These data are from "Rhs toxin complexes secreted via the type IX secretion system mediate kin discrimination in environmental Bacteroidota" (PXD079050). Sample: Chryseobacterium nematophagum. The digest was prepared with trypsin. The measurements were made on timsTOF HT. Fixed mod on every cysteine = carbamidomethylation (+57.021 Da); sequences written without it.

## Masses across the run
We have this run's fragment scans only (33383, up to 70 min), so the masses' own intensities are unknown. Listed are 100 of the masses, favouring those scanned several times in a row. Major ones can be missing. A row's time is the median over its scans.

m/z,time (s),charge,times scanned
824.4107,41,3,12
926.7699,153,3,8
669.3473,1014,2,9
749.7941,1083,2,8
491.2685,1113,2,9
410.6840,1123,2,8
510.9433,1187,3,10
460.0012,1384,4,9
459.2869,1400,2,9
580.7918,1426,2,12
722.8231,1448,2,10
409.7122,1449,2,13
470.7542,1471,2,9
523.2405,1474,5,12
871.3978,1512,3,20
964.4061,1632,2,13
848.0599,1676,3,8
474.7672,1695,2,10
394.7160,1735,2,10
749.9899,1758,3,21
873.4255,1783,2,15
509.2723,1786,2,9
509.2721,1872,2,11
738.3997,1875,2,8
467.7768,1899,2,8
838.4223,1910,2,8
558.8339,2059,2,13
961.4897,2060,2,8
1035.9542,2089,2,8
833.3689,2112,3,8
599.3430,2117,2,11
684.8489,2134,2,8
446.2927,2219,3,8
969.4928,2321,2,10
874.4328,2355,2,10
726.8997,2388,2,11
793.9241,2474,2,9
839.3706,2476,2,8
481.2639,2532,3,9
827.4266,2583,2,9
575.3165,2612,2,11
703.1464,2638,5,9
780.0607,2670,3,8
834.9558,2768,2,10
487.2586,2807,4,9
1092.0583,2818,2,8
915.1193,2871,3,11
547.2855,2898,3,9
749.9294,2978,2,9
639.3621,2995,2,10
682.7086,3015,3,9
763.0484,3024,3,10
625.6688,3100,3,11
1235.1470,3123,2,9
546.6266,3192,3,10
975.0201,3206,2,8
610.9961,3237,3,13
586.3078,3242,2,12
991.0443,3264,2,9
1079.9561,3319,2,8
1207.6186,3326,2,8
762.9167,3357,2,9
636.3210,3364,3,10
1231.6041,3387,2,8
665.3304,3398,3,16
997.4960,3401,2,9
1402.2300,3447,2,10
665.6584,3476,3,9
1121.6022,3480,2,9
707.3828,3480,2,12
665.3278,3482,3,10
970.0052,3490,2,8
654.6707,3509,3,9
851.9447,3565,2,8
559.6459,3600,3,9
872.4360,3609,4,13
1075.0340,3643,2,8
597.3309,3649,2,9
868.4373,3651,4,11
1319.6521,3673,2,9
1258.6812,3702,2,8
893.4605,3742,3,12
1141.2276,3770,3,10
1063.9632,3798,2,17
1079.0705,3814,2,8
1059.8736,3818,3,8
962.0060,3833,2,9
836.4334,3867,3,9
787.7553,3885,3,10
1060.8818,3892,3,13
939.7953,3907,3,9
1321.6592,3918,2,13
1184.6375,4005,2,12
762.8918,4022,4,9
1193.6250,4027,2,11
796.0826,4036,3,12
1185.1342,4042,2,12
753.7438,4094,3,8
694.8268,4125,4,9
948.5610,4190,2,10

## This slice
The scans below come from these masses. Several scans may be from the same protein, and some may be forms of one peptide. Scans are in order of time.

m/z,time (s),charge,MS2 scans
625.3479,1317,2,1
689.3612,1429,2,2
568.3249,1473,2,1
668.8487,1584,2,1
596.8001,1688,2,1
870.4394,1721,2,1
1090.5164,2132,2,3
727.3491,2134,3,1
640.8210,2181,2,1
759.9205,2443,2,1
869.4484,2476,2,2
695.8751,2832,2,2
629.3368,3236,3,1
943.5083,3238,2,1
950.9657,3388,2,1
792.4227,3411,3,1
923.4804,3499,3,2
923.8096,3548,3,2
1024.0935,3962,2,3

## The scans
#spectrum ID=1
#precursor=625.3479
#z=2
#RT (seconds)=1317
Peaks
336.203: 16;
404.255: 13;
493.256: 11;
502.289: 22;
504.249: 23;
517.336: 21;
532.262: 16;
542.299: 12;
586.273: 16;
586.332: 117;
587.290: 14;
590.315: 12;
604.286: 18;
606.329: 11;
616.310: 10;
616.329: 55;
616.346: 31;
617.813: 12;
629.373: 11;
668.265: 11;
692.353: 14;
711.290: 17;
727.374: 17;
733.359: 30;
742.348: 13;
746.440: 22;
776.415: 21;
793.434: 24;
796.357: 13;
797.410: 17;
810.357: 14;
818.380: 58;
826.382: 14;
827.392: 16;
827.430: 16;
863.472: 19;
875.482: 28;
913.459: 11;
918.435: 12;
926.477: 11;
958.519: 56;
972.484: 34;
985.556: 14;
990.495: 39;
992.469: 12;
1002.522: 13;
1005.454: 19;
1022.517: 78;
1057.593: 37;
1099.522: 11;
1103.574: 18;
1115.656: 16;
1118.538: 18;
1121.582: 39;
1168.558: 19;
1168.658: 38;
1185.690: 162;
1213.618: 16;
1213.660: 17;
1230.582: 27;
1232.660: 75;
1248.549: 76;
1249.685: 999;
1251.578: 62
Annotation: precursor = 1249.685; y9 = 1022.517; y9-CH4SO = 958.519; y10 = 1121.582; b9 = 990.495; y10-CH4SO = 1057.593; b9-H2O = 972.484; precursor-H2O²⁺ = 616.346; b6 = 733.359; y8 = 875.482; b4 = 504.249; y7 = 746.440; y5 = 517.336; b10 = 1103.574; b5-H2O = 587.290; y4 = 404.255
Peptide matches:
  KVM(ox)ETQIGSIK (very likely, 90%)

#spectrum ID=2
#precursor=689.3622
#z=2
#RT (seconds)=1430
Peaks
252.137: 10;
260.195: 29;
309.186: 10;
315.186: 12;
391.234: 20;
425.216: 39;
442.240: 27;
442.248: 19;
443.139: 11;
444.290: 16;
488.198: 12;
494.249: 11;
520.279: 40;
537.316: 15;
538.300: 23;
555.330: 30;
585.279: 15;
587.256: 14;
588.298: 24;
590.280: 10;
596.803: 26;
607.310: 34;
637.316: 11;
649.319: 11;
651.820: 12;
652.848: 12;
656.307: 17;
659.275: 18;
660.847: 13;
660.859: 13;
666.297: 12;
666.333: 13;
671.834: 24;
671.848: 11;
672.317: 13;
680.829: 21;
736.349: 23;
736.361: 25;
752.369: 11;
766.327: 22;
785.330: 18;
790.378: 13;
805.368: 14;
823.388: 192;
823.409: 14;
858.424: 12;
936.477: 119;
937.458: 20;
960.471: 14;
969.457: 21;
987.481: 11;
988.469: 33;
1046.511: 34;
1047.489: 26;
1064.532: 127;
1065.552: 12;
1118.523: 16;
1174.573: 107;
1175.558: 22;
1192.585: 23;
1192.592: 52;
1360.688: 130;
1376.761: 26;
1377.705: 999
Annotation: precursor = 1377.705; y7 = 823.388; y9 = 1064.532; y8 = 936.477; y10-H2O = 1174.573; y4 = 520.279; b4-NH3 = 425.216; y9-H2O = 1046.511; y5 = 607.310; b5 = 555.330; y2 = 260.195; b4 = 442.240; y9-NH3 = 1047.489; y10²⁺ = 596.803; y10 = 1192.585; b5-NH3 = 538.300; y6 = 736.349; y10-NH3 = 1175.558; b9-H2O = 969.457; precursor-NH3²⁺ = 680.829; y3 = 391.234; b10 = 1118.523; b5-H2O = 537.316; y7-H2O = 805.368; y11²⁺ = 660.847; b8 = 858.424; b9²⁺ = 494.249; b9 = 987.481; y5-NH3 = 590.280
Peptide matches:
  GKQQLSESEMLK (near certain, 99%)

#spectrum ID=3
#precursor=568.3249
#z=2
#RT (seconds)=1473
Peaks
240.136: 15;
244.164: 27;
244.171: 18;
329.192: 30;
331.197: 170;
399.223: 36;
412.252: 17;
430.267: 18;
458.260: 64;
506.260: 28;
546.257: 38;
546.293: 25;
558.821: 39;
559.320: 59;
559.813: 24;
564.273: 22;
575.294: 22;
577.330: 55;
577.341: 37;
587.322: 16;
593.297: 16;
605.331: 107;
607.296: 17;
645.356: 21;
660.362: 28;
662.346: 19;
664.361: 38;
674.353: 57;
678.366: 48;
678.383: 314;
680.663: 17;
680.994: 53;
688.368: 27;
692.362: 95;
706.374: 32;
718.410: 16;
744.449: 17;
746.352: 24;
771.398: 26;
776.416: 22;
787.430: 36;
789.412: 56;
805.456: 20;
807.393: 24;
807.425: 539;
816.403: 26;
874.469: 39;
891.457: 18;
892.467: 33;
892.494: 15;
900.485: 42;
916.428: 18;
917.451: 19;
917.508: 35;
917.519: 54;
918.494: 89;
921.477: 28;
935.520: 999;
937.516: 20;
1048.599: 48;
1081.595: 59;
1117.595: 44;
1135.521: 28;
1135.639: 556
Annotation: y8 = 935.520; precursor = 1135.639; y7 = 807.425; y6 = 678.383; y3 = 331.197; y8-NH3 = 918.494; b4 = 458.260; b5 = 559.320; y7-H2O = 789.412; y5 = 577.330; y9 = 1048.599; b8-H2O = 874.469; b7-H2O = 787.430; y8-H2O = 917.508; b8 = 892.467; b6 = 706.374; y6-H2O = 660.362; int. KETF = 506.260; b6-H2O = 688.368; y2 = 244.164; precursor-NH3²⁺ = 559.813; b7 = 805.456; y4 = 430.267; y4-H2O = 412.252
Peptide matches:
  SIKETFVSPK (near certain, 99%)

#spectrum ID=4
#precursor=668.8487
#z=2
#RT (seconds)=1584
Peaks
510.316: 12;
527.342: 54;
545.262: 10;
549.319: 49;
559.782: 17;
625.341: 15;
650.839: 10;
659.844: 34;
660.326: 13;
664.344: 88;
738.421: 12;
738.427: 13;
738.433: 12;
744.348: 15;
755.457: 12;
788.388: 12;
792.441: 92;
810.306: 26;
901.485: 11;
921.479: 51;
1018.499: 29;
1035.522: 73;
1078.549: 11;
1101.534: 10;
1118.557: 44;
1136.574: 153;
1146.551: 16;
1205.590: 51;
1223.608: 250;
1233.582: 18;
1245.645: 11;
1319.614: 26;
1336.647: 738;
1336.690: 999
Annotation: precursor = 1336.690; y10 = 1223.608; y9 = 1136.574; y6 = 792.441; y5 = 664.344; y8 = 1035.522; y10-H2O = 1205.590; y7 = 921.479; y4 = 549.319; y9-H2O = 1118.557; precursor-H2O²⁺ = 659.844; y8-NH3 = 1018.499; y9-H2O²⁺ = 559.782; precursor-NH3²⁺ = 660.326; b7 = 788.388; b5 = 545.262
Peptide matches:
  ISTNEKDFNIR (near certain, 99%)

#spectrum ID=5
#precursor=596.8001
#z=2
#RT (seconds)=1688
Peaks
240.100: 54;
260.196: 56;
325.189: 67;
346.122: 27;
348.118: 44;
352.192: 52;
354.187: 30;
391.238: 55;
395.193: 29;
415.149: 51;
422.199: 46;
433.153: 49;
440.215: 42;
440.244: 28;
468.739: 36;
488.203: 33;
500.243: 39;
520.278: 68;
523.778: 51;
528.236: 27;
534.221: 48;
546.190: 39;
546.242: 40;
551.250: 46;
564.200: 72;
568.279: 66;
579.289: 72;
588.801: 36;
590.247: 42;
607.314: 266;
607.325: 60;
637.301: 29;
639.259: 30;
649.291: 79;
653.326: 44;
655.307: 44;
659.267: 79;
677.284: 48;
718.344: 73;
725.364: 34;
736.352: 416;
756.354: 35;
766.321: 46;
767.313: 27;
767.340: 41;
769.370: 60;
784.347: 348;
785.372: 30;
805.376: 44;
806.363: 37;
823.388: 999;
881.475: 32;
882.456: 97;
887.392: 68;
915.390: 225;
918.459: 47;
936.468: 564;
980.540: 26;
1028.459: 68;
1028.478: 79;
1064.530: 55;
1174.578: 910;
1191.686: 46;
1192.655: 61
Compared with scan 2, the neutral mass is about 185.12 Da lighter. The peaks in common include that scan's y2, y3, y4, y5, y6, y7, y8 and y9.
Annotation: y7 = 823.388; y8 = 936.468; y6 = 736.352; b7-H2O = 784.347; y5 = 607.314; b8-H2O = 915.390; b9-H2O = 1028.478; y6-H2O = 718.344; y4 = 520.278; b5-H2O = 568.279; y2 = 260.196; y3 = 391.238; y9 = 1064.530; b2-NH3 = 240.100; b3-H2O = 352.192; int. SESE = 433.153; y8-H2O = 918.459; y7-H2O = 805.376; b6-H2O = 655.307; b4-NH3 = 440.215; y7-NH3 = 806.363; y8²⁺ = 468.739; int. ESE = 346.122
Peptide matches:
  QQLSESEMLK (near certain, 99%)

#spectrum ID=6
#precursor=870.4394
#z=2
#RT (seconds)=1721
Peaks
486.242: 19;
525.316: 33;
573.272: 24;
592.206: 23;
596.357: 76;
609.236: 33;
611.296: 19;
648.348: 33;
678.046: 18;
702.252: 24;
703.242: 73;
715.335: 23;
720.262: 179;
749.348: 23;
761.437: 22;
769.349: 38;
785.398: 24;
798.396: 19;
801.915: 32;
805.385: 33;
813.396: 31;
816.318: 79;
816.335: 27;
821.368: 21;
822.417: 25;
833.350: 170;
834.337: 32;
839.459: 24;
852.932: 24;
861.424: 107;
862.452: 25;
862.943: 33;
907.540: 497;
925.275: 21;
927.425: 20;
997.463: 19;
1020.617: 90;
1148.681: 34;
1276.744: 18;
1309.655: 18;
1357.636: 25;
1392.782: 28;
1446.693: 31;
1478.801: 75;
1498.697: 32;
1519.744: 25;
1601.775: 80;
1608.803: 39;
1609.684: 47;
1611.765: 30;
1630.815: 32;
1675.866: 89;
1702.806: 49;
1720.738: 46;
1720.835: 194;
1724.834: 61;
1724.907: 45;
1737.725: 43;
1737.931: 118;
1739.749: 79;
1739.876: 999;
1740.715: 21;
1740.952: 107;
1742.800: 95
Annotation: precursor = 1739.876; y8 = 907.540; b6 = 720.262; b7 = 833.350; y9 = 1020.617; b7-NH3 = 816.318; y5 = 596.357; y13 = 1478.801; b6-NH3 = 703.242; b7-CH4SO = 769.349; y10 = 1148.681; int. PLTAQH = 648.348; y4 = 525.316; b6-H2O = 702.252; b5 = 592.206; y11 = 1276.744
Peptide matches:
  M(ox)NSDQQIPLTAQHLK (near certain, 99%)

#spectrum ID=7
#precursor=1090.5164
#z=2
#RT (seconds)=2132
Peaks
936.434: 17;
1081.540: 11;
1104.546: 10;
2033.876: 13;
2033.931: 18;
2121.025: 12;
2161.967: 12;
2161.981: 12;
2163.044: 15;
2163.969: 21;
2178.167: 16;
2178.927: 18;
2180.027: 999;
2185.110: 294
Annotation: precursor = 2180.027; b17 = 2033.931; b10 = 1104.546
Peptide matches:
  VQLQSPQDHAHDFGFYYK (toss-up, 60%)
  something else (toss-up, 40%)

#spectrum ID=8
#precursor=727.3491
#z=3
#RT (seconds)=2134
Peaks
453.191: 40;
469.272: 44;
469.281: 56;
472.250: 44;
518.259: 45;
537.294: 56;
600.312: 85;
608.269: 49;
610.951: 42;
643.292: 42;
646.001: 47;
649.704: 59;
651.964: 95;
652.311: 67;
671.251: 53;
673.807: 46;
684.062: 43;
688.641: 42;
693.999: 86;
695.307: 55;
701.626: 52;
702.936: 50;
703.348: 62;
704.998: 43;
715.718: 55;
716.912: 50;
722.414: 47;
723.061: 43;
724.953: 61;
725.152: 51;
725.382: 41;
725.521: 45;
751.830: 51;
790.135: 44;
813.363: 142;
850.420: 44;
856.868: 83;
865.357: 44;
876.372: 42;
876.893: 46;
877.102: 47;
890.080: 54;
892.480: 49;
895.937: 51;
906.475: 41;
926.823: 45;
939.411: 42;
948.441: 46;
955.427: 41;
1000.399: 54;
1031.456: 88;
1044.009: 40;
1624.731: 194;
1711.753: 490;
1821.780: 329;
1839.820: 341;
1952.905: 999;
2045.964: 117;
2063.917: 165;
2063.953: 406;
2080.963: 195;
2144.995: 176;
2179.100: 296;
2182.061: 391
Annotation: y16 = 1952.905; y14 = 1711.753; y15 = 1839.820; y17 = 2080.963; y13 = 1624.731; y17-NH3 = 2063.917; b4 = 469.281
Peptide matches:
  VQLQSPQDHAHDFGFYYK (very likely, 90%)

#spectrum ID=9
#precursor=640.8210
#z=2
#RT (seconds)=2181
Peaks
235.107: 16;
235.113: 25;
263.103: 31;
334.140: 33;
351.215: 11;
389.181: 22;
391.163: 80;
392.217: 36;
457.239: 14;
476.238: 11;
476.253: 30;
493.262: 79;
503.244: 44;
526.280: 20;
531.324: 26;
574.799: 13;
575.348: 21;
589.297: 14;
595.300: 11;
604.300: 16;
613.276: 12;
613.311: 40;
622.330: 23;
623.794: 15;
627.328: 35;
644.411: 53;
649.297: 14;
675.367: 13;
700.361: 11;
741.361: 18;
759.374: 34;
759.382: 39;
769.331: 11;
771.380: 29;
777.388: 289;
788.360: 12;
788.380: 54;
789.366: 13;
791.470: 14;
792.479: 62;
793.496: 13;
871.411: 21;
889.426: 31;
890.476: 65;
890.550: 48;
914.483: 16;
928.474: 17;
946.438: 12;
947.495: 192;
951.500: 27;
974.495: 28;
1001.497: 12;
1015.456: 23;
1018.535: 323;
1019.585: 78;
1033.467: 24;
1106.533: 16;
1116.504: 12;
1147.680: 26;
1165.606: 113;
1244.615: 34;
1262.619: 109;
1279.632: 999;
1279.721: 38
Annotation: y10 = 1018.535; y7 = 777.388; y9 = 947.495; y11 = 1165.606; b4 = 391.163; y5 = 493.262; y8 = 890.476; b7 = 788.380; y7-H2O = 759.382; y4 = 392.217; b3 = 334.140; b2 = 263.103; b8 = 889.426; b10 = 1033.467; y6-H2O = 622.330; b10-H2O = 1015.456; b8-H2O = 871.411; a2 = 235.107; y11-NH3²⁺ = 574.799; b9 = 946.438; b11-H2O = 1116.504; y10-NH3 = 1001.497; y5-NH3 = 476.238
Peptide matches:
  DFAGLHFTGSTK (near certain, 99%)
Further peaks fit a co-eluting peptide: MKEVFIVSAVR [z=2] - y5 = 531.324; y6 = 644.411; y8 = 890.550; y9 = 1019.585; y10 = 1147.680

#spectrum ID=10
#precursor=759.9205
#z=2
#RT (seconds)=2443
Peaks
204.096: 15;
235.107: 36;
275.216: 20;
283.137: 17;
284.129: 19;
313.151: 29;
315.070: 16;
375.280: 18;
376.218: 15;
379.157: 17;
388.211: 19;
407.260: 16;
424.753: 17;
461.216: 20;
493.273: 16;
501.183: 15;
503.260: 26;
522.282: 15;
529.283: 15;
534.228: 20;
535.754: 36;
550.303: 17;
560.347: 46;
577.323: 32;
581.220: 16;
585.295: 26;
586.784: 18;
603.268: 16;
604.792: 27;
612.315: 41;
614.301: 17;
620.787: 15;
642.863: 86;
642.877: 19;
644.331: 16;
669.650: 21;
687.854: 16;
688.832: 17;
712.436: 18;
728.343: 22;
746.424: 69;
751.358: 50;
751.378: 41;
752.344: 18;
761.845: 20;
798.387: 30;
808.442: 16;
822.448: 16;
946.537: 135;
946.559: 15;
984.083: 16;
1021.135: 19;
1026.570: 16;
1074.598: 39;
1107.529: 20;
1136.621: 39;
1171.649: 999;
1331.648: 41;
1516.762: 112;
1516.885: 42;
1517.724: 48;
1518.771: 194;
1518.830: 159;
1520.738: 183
Annotation: y10 = 1171.649; precursor = 1518.830; y8 = 946.537; y11²⁺ = 642.863; y6 = 746.424; y5 = 560.347; int. PQSLW = 612.315; y9 = 1074.598; b2 = 235.107; y10-H2O²⁺ = 577.323; int. PQS = 313.151; y9-NH3²⁺ = 529.283
Peptide matches:
  AYIPQSLWADVKK (near certain, 99%)

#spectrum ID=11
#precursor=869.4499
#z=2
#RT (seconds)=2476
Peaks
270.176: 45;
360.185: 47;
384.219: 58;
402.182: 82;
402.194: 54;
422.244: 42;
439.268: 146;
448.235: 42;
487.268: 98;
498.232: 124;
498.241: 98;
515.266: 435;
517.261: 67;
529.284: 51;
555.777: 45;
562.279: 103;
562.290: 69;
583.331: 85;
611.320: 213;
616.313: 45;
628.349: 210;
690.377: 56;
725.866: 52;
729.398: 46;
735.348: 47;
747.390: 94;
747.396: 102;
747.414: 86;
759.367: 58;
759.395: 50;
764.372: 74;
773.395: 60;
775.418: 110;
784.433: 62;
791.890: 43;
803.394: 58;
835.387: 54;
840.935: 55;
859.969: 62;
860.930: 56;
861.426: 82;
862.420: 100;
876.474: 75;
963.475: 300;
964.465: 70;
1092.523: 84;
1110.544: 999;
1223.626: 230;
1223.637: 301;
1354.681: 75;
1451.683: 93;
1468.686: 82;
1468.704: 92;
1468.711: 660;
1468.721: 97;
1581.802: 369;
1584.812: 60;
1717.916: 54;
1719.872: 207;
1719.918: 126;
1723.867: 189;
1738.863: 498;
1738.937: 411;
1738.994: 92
Annotation: y10 = 1110.544; y13 = 1468.711; b5 = 515.266; y14 = 1581.802; y9 = 963.475; y11 = 1223.626; b6-NH3 = 611.320; b6 = 628.349; b7 = 775.418; y5 = 562.279; y7 = 747.396; y8 = 862.420; a5 = 487.268; b5-NH3 = 498.241; y13-NH3 = 1451.683; y10-H2O = 1092.523; precursor-NH3²⁺+i = 861.426; b8 = 876.474; y12 = 1354.681; b4 = 384.219; y6 = 690.377; precursor-NH3²⁺ = 860.930; y15²⁺ = 840.935; y13-H2O²⁺ = 725.866; y7-H2O = 729.398; y10²⁺ = 555.777; y4 = 448.235
Peptide matches:
  GVINMIFTDGKNTAEK (near certain, 99%)

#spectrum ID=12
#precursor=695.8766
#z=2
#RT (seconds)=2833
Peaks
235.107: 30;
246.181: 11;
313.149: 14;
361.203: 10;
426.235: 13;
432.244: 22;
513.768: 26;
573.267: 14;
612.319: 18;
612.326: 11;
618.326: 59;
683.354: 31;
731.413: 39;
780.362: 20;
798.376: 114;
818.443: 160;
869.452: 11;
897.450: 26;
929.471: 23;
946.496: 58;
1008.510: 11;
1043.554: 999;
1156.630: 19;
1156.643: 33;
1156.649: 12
Compared with scan 10, this peptide measures about 128.09 Da lighter. Recurring here: that scan's b2. Moved by the same mass: scan 10's y6 to 618.326 (y5 here), y8 to 818.443 (y7 here), y9 to 946.496 (y8 here), y10 to 1043.554 (y9 here).
Annotation: y9 = 1043.554; y7 = 818.443; y5 = 618.326; y8 = 946.496; y6 = 731.413; int. PQSLWA = 683.354; b2 = 235.107; y9-NH3²⁺ = 513.768; y8-NH3 = 929.471; y4 = 432.244; y10 = 1156.630; int. PQS = 313.149; int. IPQS = 426.235; y2 = 246.181; y3 = 361.203
Peptide matches:
  AYIPQSLWADVK (near certain, 99%)

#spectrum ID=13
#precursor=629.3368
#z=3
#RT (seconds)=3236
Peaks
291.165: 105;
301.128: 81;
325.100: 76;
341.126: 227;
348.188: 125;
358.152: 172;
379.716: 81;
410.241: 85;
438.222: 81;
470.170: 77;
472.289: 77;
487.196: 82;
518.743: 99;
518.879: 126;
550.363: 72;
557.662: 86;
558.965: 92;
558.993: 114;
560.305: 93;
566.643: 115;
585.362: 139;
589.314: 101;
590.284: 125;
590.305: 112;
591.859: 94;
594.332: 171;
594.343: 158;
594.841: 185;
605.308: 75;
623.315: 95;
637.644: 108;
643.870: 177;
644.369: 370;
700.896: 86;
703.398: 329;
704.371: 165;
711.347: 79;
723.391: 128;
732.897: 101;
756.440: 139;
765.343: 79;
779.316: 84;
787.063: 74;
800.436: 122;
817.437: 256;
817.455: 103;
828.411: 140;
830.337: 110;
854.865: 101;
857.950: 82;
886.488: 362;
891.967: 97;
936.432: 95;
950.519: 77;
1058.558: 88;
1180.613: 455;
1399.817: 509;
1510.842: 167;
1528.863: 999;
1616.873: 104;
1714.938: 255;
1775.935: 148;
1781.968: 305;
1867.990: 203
Annotation: y14 = 1528.863; y13 = 1399.817; y16²⁺ = 886.488; y7 = 703.398; y8 = 817.437; y15 = 1714.938; b3-NH3 = 341.126; y12²⁺ = 643.870; b3 = 358.152; y11²⁺ = 594.332; y14-H2O = 1510.842; y4 = 348.188; y6 = 590.305; y3 = 291.165; b4 = 487.196; b4-NH3 = 470.170
Peptide matches:
  NGWEIVKEINLLEGSGK (near certain, 99%)

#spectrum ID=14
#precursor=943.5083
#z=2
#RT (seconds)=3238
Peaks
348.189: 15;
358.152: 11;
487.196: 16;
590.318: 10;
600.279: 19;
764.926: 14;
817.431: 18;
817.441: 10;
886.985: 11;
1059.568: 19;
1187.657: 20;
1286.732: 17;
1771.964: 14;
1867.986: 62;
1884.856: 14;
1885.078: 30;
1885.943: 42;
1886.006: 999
Same neutral mass as scan 13, at another charge and at about the same time. The peaks in common include scan 13's b3, b4, y4, y6 and y8.
Annotation: precursor = 1886.006; y11 = 1187.657; y10 = 1059.568; b5 = 600.279; y12 = 1286.732; b4 = 487.196; y4 = 348.189; y16 = 1771.964; y14²⁺ = 764.926; b3 = 358.152; y6 = 590.318; y8 = 817.441
Peptide matches:
  NGWEIVKEINLLEGSGK (very likely, 90%)

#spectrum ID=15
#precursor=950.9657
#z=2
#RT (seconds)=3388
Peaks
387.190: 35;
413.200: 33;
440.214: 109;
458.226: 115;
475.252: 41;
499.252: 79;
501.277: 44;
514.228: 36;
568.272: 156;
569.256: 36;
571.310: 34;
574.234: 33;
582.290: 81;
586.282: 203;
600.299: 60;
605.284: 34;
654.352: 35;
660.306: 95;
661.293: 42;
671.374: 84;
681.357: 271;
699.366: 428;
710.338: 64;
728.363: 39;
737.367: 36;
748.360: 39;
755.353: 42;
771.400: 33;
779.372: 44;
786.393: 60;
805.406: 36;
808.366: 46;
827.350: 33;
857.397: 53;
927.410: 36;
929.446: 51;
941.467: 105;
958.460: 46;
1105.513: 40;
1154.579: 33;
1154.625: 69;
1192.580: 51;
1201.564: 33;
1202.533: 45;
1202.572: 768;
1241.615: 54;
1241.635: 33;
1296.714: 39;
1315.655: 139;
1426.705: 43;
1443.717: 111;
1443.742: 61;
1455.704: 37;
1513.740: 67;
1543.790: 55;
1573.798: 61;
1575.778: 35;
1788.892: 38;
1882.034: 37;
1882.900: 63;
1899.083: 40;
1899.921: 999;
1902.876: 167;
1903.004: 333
Annotation: y10 = 1202.572; b7 = 699.366; b7-H2O = 681.357; b6 = 586.282; b6-H2O = 568.272; y11 = 1315.655; b5 = 458.226; y12 = 1443.717; b5-H2O = 440.214; a7 = 671.374; y6 = 710.338; y7 = 857.397; y8 = 958.460; y12-NH3 = 1426.705; y9 = 1105.513; b6-NH3 = 569.256; b4 = 387.190
Peptide matches:
  TVDAAQLPFTFGEEFTK (near certain, 99%)

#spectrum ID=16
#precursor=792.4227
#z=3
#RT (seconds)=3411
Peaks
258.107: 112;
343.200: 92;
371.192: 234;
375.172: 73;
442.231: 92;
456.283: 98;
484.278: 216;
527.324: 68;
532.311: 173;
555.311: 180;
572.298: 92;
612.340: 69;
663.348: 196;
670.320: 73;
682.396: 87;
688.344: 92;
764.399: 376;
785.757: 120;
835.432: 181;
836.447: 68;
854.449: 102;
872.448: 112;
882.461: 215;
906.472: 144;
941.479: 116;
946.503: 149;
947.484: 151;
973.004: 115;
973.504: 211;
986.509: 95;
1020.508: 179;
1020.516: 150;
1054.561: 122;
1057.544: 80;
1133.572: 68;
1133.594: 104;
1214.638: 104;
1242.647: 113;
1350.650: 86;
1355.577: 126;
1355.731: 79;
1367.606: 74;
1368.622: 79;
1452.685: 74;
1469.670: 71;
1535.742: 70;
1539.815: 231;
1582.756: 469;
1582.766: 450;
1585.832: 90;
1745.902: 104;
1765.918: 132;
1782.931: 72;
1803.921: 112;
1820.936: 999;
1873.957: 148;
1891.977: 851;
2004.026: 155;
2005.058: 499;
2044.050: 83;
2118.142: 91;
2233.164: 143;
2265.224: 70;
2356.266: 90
Annotation: y17 = 1820.936; y18 = 1891.977; y19 = 2005.058; y7 = 764.399; b4 = 371.192; b5 = 484.278; y16²⁺ = 882.461; y6 = 663.348; y8 = 835.432; b6 = 555.311; y5 = 532.311; y10 = 1020.516; y18²⁺ = 946.503; y18-H2O = 1873.957; y9 = 906.472; y21 = 2233.164; b12 = 1242.647; b3 = 258.107; y17-NH3 = 1803.921; b9 = 872.448; y11 = 1133.594; y12-H2O = 1214.638; y16-H2O = 1745.902; b9-H2O = 854.449; a5 = 456.283; a4 = 343.200; int. DVIN = 442.231; b11²⁺ = 572.298; y20 = 2118.142; b13 = 1355.731; int. AATM = 375.172; b7 = 612.340
Peptide matches:
  AADLLAGPYRDVINAATMIGQSK (near certain, 99%)

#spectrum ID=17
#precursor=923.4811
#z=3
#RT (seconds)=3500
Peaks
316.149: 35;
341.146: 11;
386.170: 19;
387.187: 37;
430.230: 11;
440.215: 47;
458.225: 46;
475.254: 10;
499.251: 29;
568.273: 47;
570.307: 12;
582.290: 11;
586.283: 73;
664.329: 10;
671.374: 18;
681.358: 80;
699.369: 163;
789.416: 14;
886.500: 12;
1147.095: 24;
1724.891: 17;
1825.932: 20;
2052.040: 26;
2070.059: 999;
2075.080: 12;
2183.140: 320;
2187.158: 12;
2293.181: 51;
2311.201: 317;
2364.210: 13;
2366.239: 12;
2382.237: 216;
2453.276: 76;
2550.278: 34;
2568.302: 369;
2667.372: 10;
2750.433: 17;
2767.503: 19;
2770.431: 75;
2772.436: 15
Compared with scan 15, the neutral mass is about 867.50 Da heavier. The peaks in common include that scan's b4, b5, b6 and b7. Shifted by that mass: that scan's y7 to 1724.891 (y15 here), y8 to 1825.932 (y16 here), y10 to 2070.059 (y18 here), y11 to 2183.140 (y19 here), y12 to 2311.201 (y20 here).
Annotation: y18 = 2070.059; y23 = 2568.302; y19 = 2183.140; y20 = 2311.201; y21 = 2382.237; b7 = 699.369; b7-H2O = 681.358; y22 = 2453.276; b6 = 586.283; y20-H2O = 2293.181; b6-H2O = 568.273; b5-H2O = 440.215; b5 = 458.225; b4 = 387.187; b3 = 316.149; y23-H2O = 2550.278; y18-H2O = 2052.040; y20-H2O²⁺ = 1147.095; y16 = 1825.932; int. DAAQ = 386.170; a7 = 671.374; y15 = 1724.891; y14²⁺ = 789.416; y21-H2O = 2364.210; y8 = 886.500; a5 = 430.230; y24 = 2667.372
Peptide matches:
  TVDAAQLPFTFGEEFTKDNQGLVLK (very likely, 90%)

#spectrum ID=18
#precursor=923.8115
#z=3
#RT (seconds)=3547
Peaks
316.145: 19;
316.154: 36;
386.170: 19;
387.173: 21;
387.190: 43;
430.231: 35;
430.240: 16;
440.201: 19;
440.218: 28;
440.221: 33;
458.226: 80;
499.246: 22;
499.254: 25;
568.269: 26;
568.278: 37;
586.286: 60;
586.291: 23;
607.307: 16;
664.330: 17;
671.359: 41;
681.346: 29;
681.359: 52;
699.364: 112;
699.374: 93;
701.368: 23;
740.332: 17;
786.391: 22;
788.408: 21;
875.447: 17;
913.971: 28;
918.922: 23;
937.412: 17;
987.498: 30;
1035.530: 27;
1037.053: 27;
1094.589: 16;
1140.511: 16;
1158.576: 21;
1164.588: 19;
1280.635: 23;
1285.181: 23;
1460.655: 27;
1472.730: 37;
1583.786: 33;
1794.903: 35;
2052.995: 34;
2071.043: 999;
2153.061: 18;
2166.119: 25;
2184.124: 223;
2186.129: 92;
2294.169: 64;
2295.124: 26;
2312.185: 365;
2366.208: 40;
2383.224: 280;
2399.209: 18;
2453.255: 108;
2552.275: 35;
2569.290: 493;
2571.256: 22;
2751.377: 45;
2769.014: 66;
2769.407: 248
Annotation: y18 = 2071.043; y23 = 2569.290; y20 = 2312.185; y21 = 2383.224; precursor = 2769.407; y19 = 2184.124; b7 = 699.364; b5 = 458.226; y20-H2O = 2294.169; b6 = 586.286; b7-H2O = 681.359; b4 = 387.190; y21-NH3 = 2366.208; b3 = 316.154; y23-NH3 = 2552.275; a5 = 430.231; y17²⁺ = 987.498; b5-H2O = 440.218; y16²⁺ = 913.971; b6-H2O = 568.269; y19-H2O = 2166.119; int. DAAQ = 386.170
Peptide matches:
  TVDAAQLPFTFGEEFTKDNQ(deam)GLVLK (toss-up, 45%)
  TVDAAQLPFTFGEEFTKDN(deam)QGLVLK (long shot, 35%)
  something else (long shot, 20%)
Positional isomers that this scan does not fully resolve.

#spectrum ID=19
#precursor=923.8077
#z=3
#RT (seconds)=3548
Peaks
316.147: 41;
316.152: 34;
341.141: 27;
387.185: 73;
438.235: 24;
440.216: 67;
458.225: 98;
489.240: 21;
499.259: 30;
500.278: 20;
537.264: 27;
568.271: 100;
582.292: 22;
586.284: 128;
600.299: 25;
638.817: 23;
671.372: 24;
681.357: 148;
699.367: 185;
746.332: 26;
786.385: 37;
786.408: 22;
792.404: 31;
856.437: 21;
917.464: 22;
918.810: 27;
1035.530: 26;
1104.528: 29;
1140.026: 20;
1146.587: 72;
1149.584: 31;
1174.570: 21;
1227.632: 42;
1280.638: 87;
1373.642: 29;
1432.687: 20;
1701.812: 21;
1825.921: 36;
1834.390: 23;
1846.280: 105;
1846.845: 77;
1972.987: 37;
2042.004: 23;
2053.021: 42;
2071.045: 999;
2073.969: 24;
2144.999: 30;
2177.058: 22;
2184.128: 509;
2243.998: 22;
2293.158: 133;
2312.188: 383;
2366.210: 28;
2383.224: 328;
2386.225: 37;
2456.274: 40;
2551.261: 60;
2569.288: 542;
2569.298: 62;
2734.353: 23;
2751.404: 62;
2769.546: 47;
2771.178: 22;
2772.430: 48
Annotation: y18 = 2071.045; y23 = 2569.288; y19 = 2184.128; y20 = 2312.188; y21 = 2383.224; b7 = 699.367; b7-H2O = 681.357; b6 = 586.284; b6-H2O = 568.271; b5 = 458.225; b4 = 387.185; b5-H2O = 440.216; y23-H2O = 2551.261; y22²⁺ = 1227.632; y18-H2O = 2053.021; b3 = 316.152; y21-NH3 = 2366.210; a7 = 671.372; b11-NH3 = 1174.570
Peptide matches:
  TVDAAQLPFTFGEEFTKDNQ(deam)GLVLK (toss-up, 40%)
  TVDAAQLPFTFGEEFTKDN(deam)QGLVLK (long shot, 25%)
  something else (long shot, 35%)
Positional isomers that this scan does not fully resolve.

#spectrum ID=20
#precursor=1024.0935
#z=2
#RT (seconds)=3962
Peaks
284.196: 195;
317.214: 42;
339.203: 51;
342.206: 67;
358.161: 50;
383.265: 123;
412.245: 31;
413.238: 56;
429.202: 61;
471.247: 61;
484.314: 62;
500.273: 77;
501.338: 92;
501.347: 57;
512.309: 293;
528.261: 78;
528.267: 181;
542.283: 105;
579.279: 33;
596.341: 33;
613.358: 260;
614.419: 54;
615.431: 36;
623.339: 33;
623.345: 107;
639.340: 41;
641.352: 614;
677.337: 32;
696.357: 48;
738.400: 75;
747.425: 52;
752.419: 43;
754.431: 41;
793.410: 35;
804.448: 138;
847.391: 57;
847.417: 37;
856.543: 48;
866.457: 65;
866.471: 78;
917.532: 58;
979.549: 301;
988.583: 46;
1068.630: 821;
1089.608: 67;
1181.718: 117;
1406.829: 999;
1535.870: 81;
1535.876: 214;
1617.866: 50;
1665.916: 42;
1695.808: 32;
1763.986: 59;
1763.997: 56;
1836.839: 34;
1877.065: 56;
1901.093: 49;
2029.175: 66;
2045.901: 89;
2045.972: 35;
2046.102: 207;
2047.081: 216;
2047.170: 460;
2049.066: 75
Annotation: y13 = 1406.829; y10 = 1068.630; b6 = 641.352; precursor = 2047.170; b9 = 979.549; b5 = 512.309; a6 = 613.358; b3 = 284.196; b4 = 383.265; y11 = 1181.718; y5 = 501.338; y14 = 1535.870; b7 = 738.400; b8 = 866.457; y5-NH3 = 484.314; int. IVEE = 471.247; y16 = 1763.986; y17 = 1877.065; y6 = 614.419; int. PQI = 339.203; b15 = 1617.866; int. VEE = 358.161; b18 = 1901.093; y8 = 856.543; y3 = 317.214; b6-H2O = 623.339
Peptide matches:
  GIIVEEPQIPDEIIAIVAK (near certain, 99%)

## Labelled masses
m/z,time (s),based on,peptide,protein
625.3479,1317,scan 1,KVM(ox)ETQIGSIK,pruA
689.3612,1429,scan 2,GKQQLSESEMLK,Aerolysin family beta-barrel pore-forming toxin (A0A3M7LCF7)
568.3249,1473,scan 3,SIKETFVSPK,pruA
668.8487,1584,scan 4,ISTNEKDFNIR,Uncharacterized protein (A0A3M7TK86)
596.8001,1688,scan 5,QQLSESEMLK,Aerolysin family beta-barrel pore-forming toxin (A0A3M7LCF7)
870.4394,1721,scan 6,M(ox)NSDQQIPLTAQHLK,Aerolysin family beta-barrel pore-forming toxin (A0A3M7LCF7)
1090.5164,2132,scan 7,VQLQSPQDHAHDFGFYYK (uncertain),"pruA, if the peptide is right"
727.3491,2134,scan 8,VQLQSPQDHAHDFGFYYK,pruA
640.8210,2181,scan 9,DFAGLHFTGSTK,pruA
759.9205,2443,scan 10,AYIPQSLWADVKK,pruA
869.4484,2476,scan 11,GVINMIFTDGKNTAEK,pruA
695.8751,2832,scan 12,AYIPQSLWADVK,pruA
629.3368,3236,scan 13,NGWEIVKEINLLEGSGK,Aerolysin family beta-barrel pore-forming toxin (A0A3M7LCF7)
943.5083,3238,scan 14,NGWEIVKEINLLEGSGK,Aerolysin family beta-barrel pore-forming toxin (A0A3M7LCF7)
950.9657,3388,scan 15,TVDAAQLPFTFGEEFTK,Uncharacterized protein (A0A3M7TK86)
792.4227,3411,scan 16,AADLLAGPYRDVINAATMIGQSK,pruA
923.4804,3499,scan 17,TVDAAQLPFTFGEEFTKDNQGLVLK,Uncharacterized protein (A0A3M7TK86)
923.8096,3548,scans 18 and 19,TVDAAQLPFTFGEEFTKDNQ(deam)GLVLK (only a guess),"Uncharacterized protein (A0A3M7TK86), if the peptide is right"
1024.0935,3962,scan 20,GIIVEEPQIPDEIIAIVAK,TonB C-terminal domain-containing protein (A0A3M7TFV9)

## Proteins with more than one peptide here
- Scans 1, 3, 8, 9, 10, 11, 12 and 16: 8 peptides of L-glutamate gamma-semialdehyde dehydrogenase (pruA, A0A3M7LAH3). These scans cover residues 58-75, 110-132, 236-251, 257-268, 333-355 and 524-533 of its 541 residues. Scan 7 may belong here too.
- Scans 2, 5, 6, 13 and 14: 4 peptides of Aerolysin family beta-barrel pore-forming toxin (D1632_08630, A0A3M7LCF7). These scans cover residues 35-63 and 74-88 of its 330 residues.
- Scans 4, 15 and 17: 3 peptides of Uncharacterized protein (D1631_00710, A0A3M7TK86). These scans cover residues 79-103 and 116-126 of its 178 residues. Scans 18 and 19 may belong here too.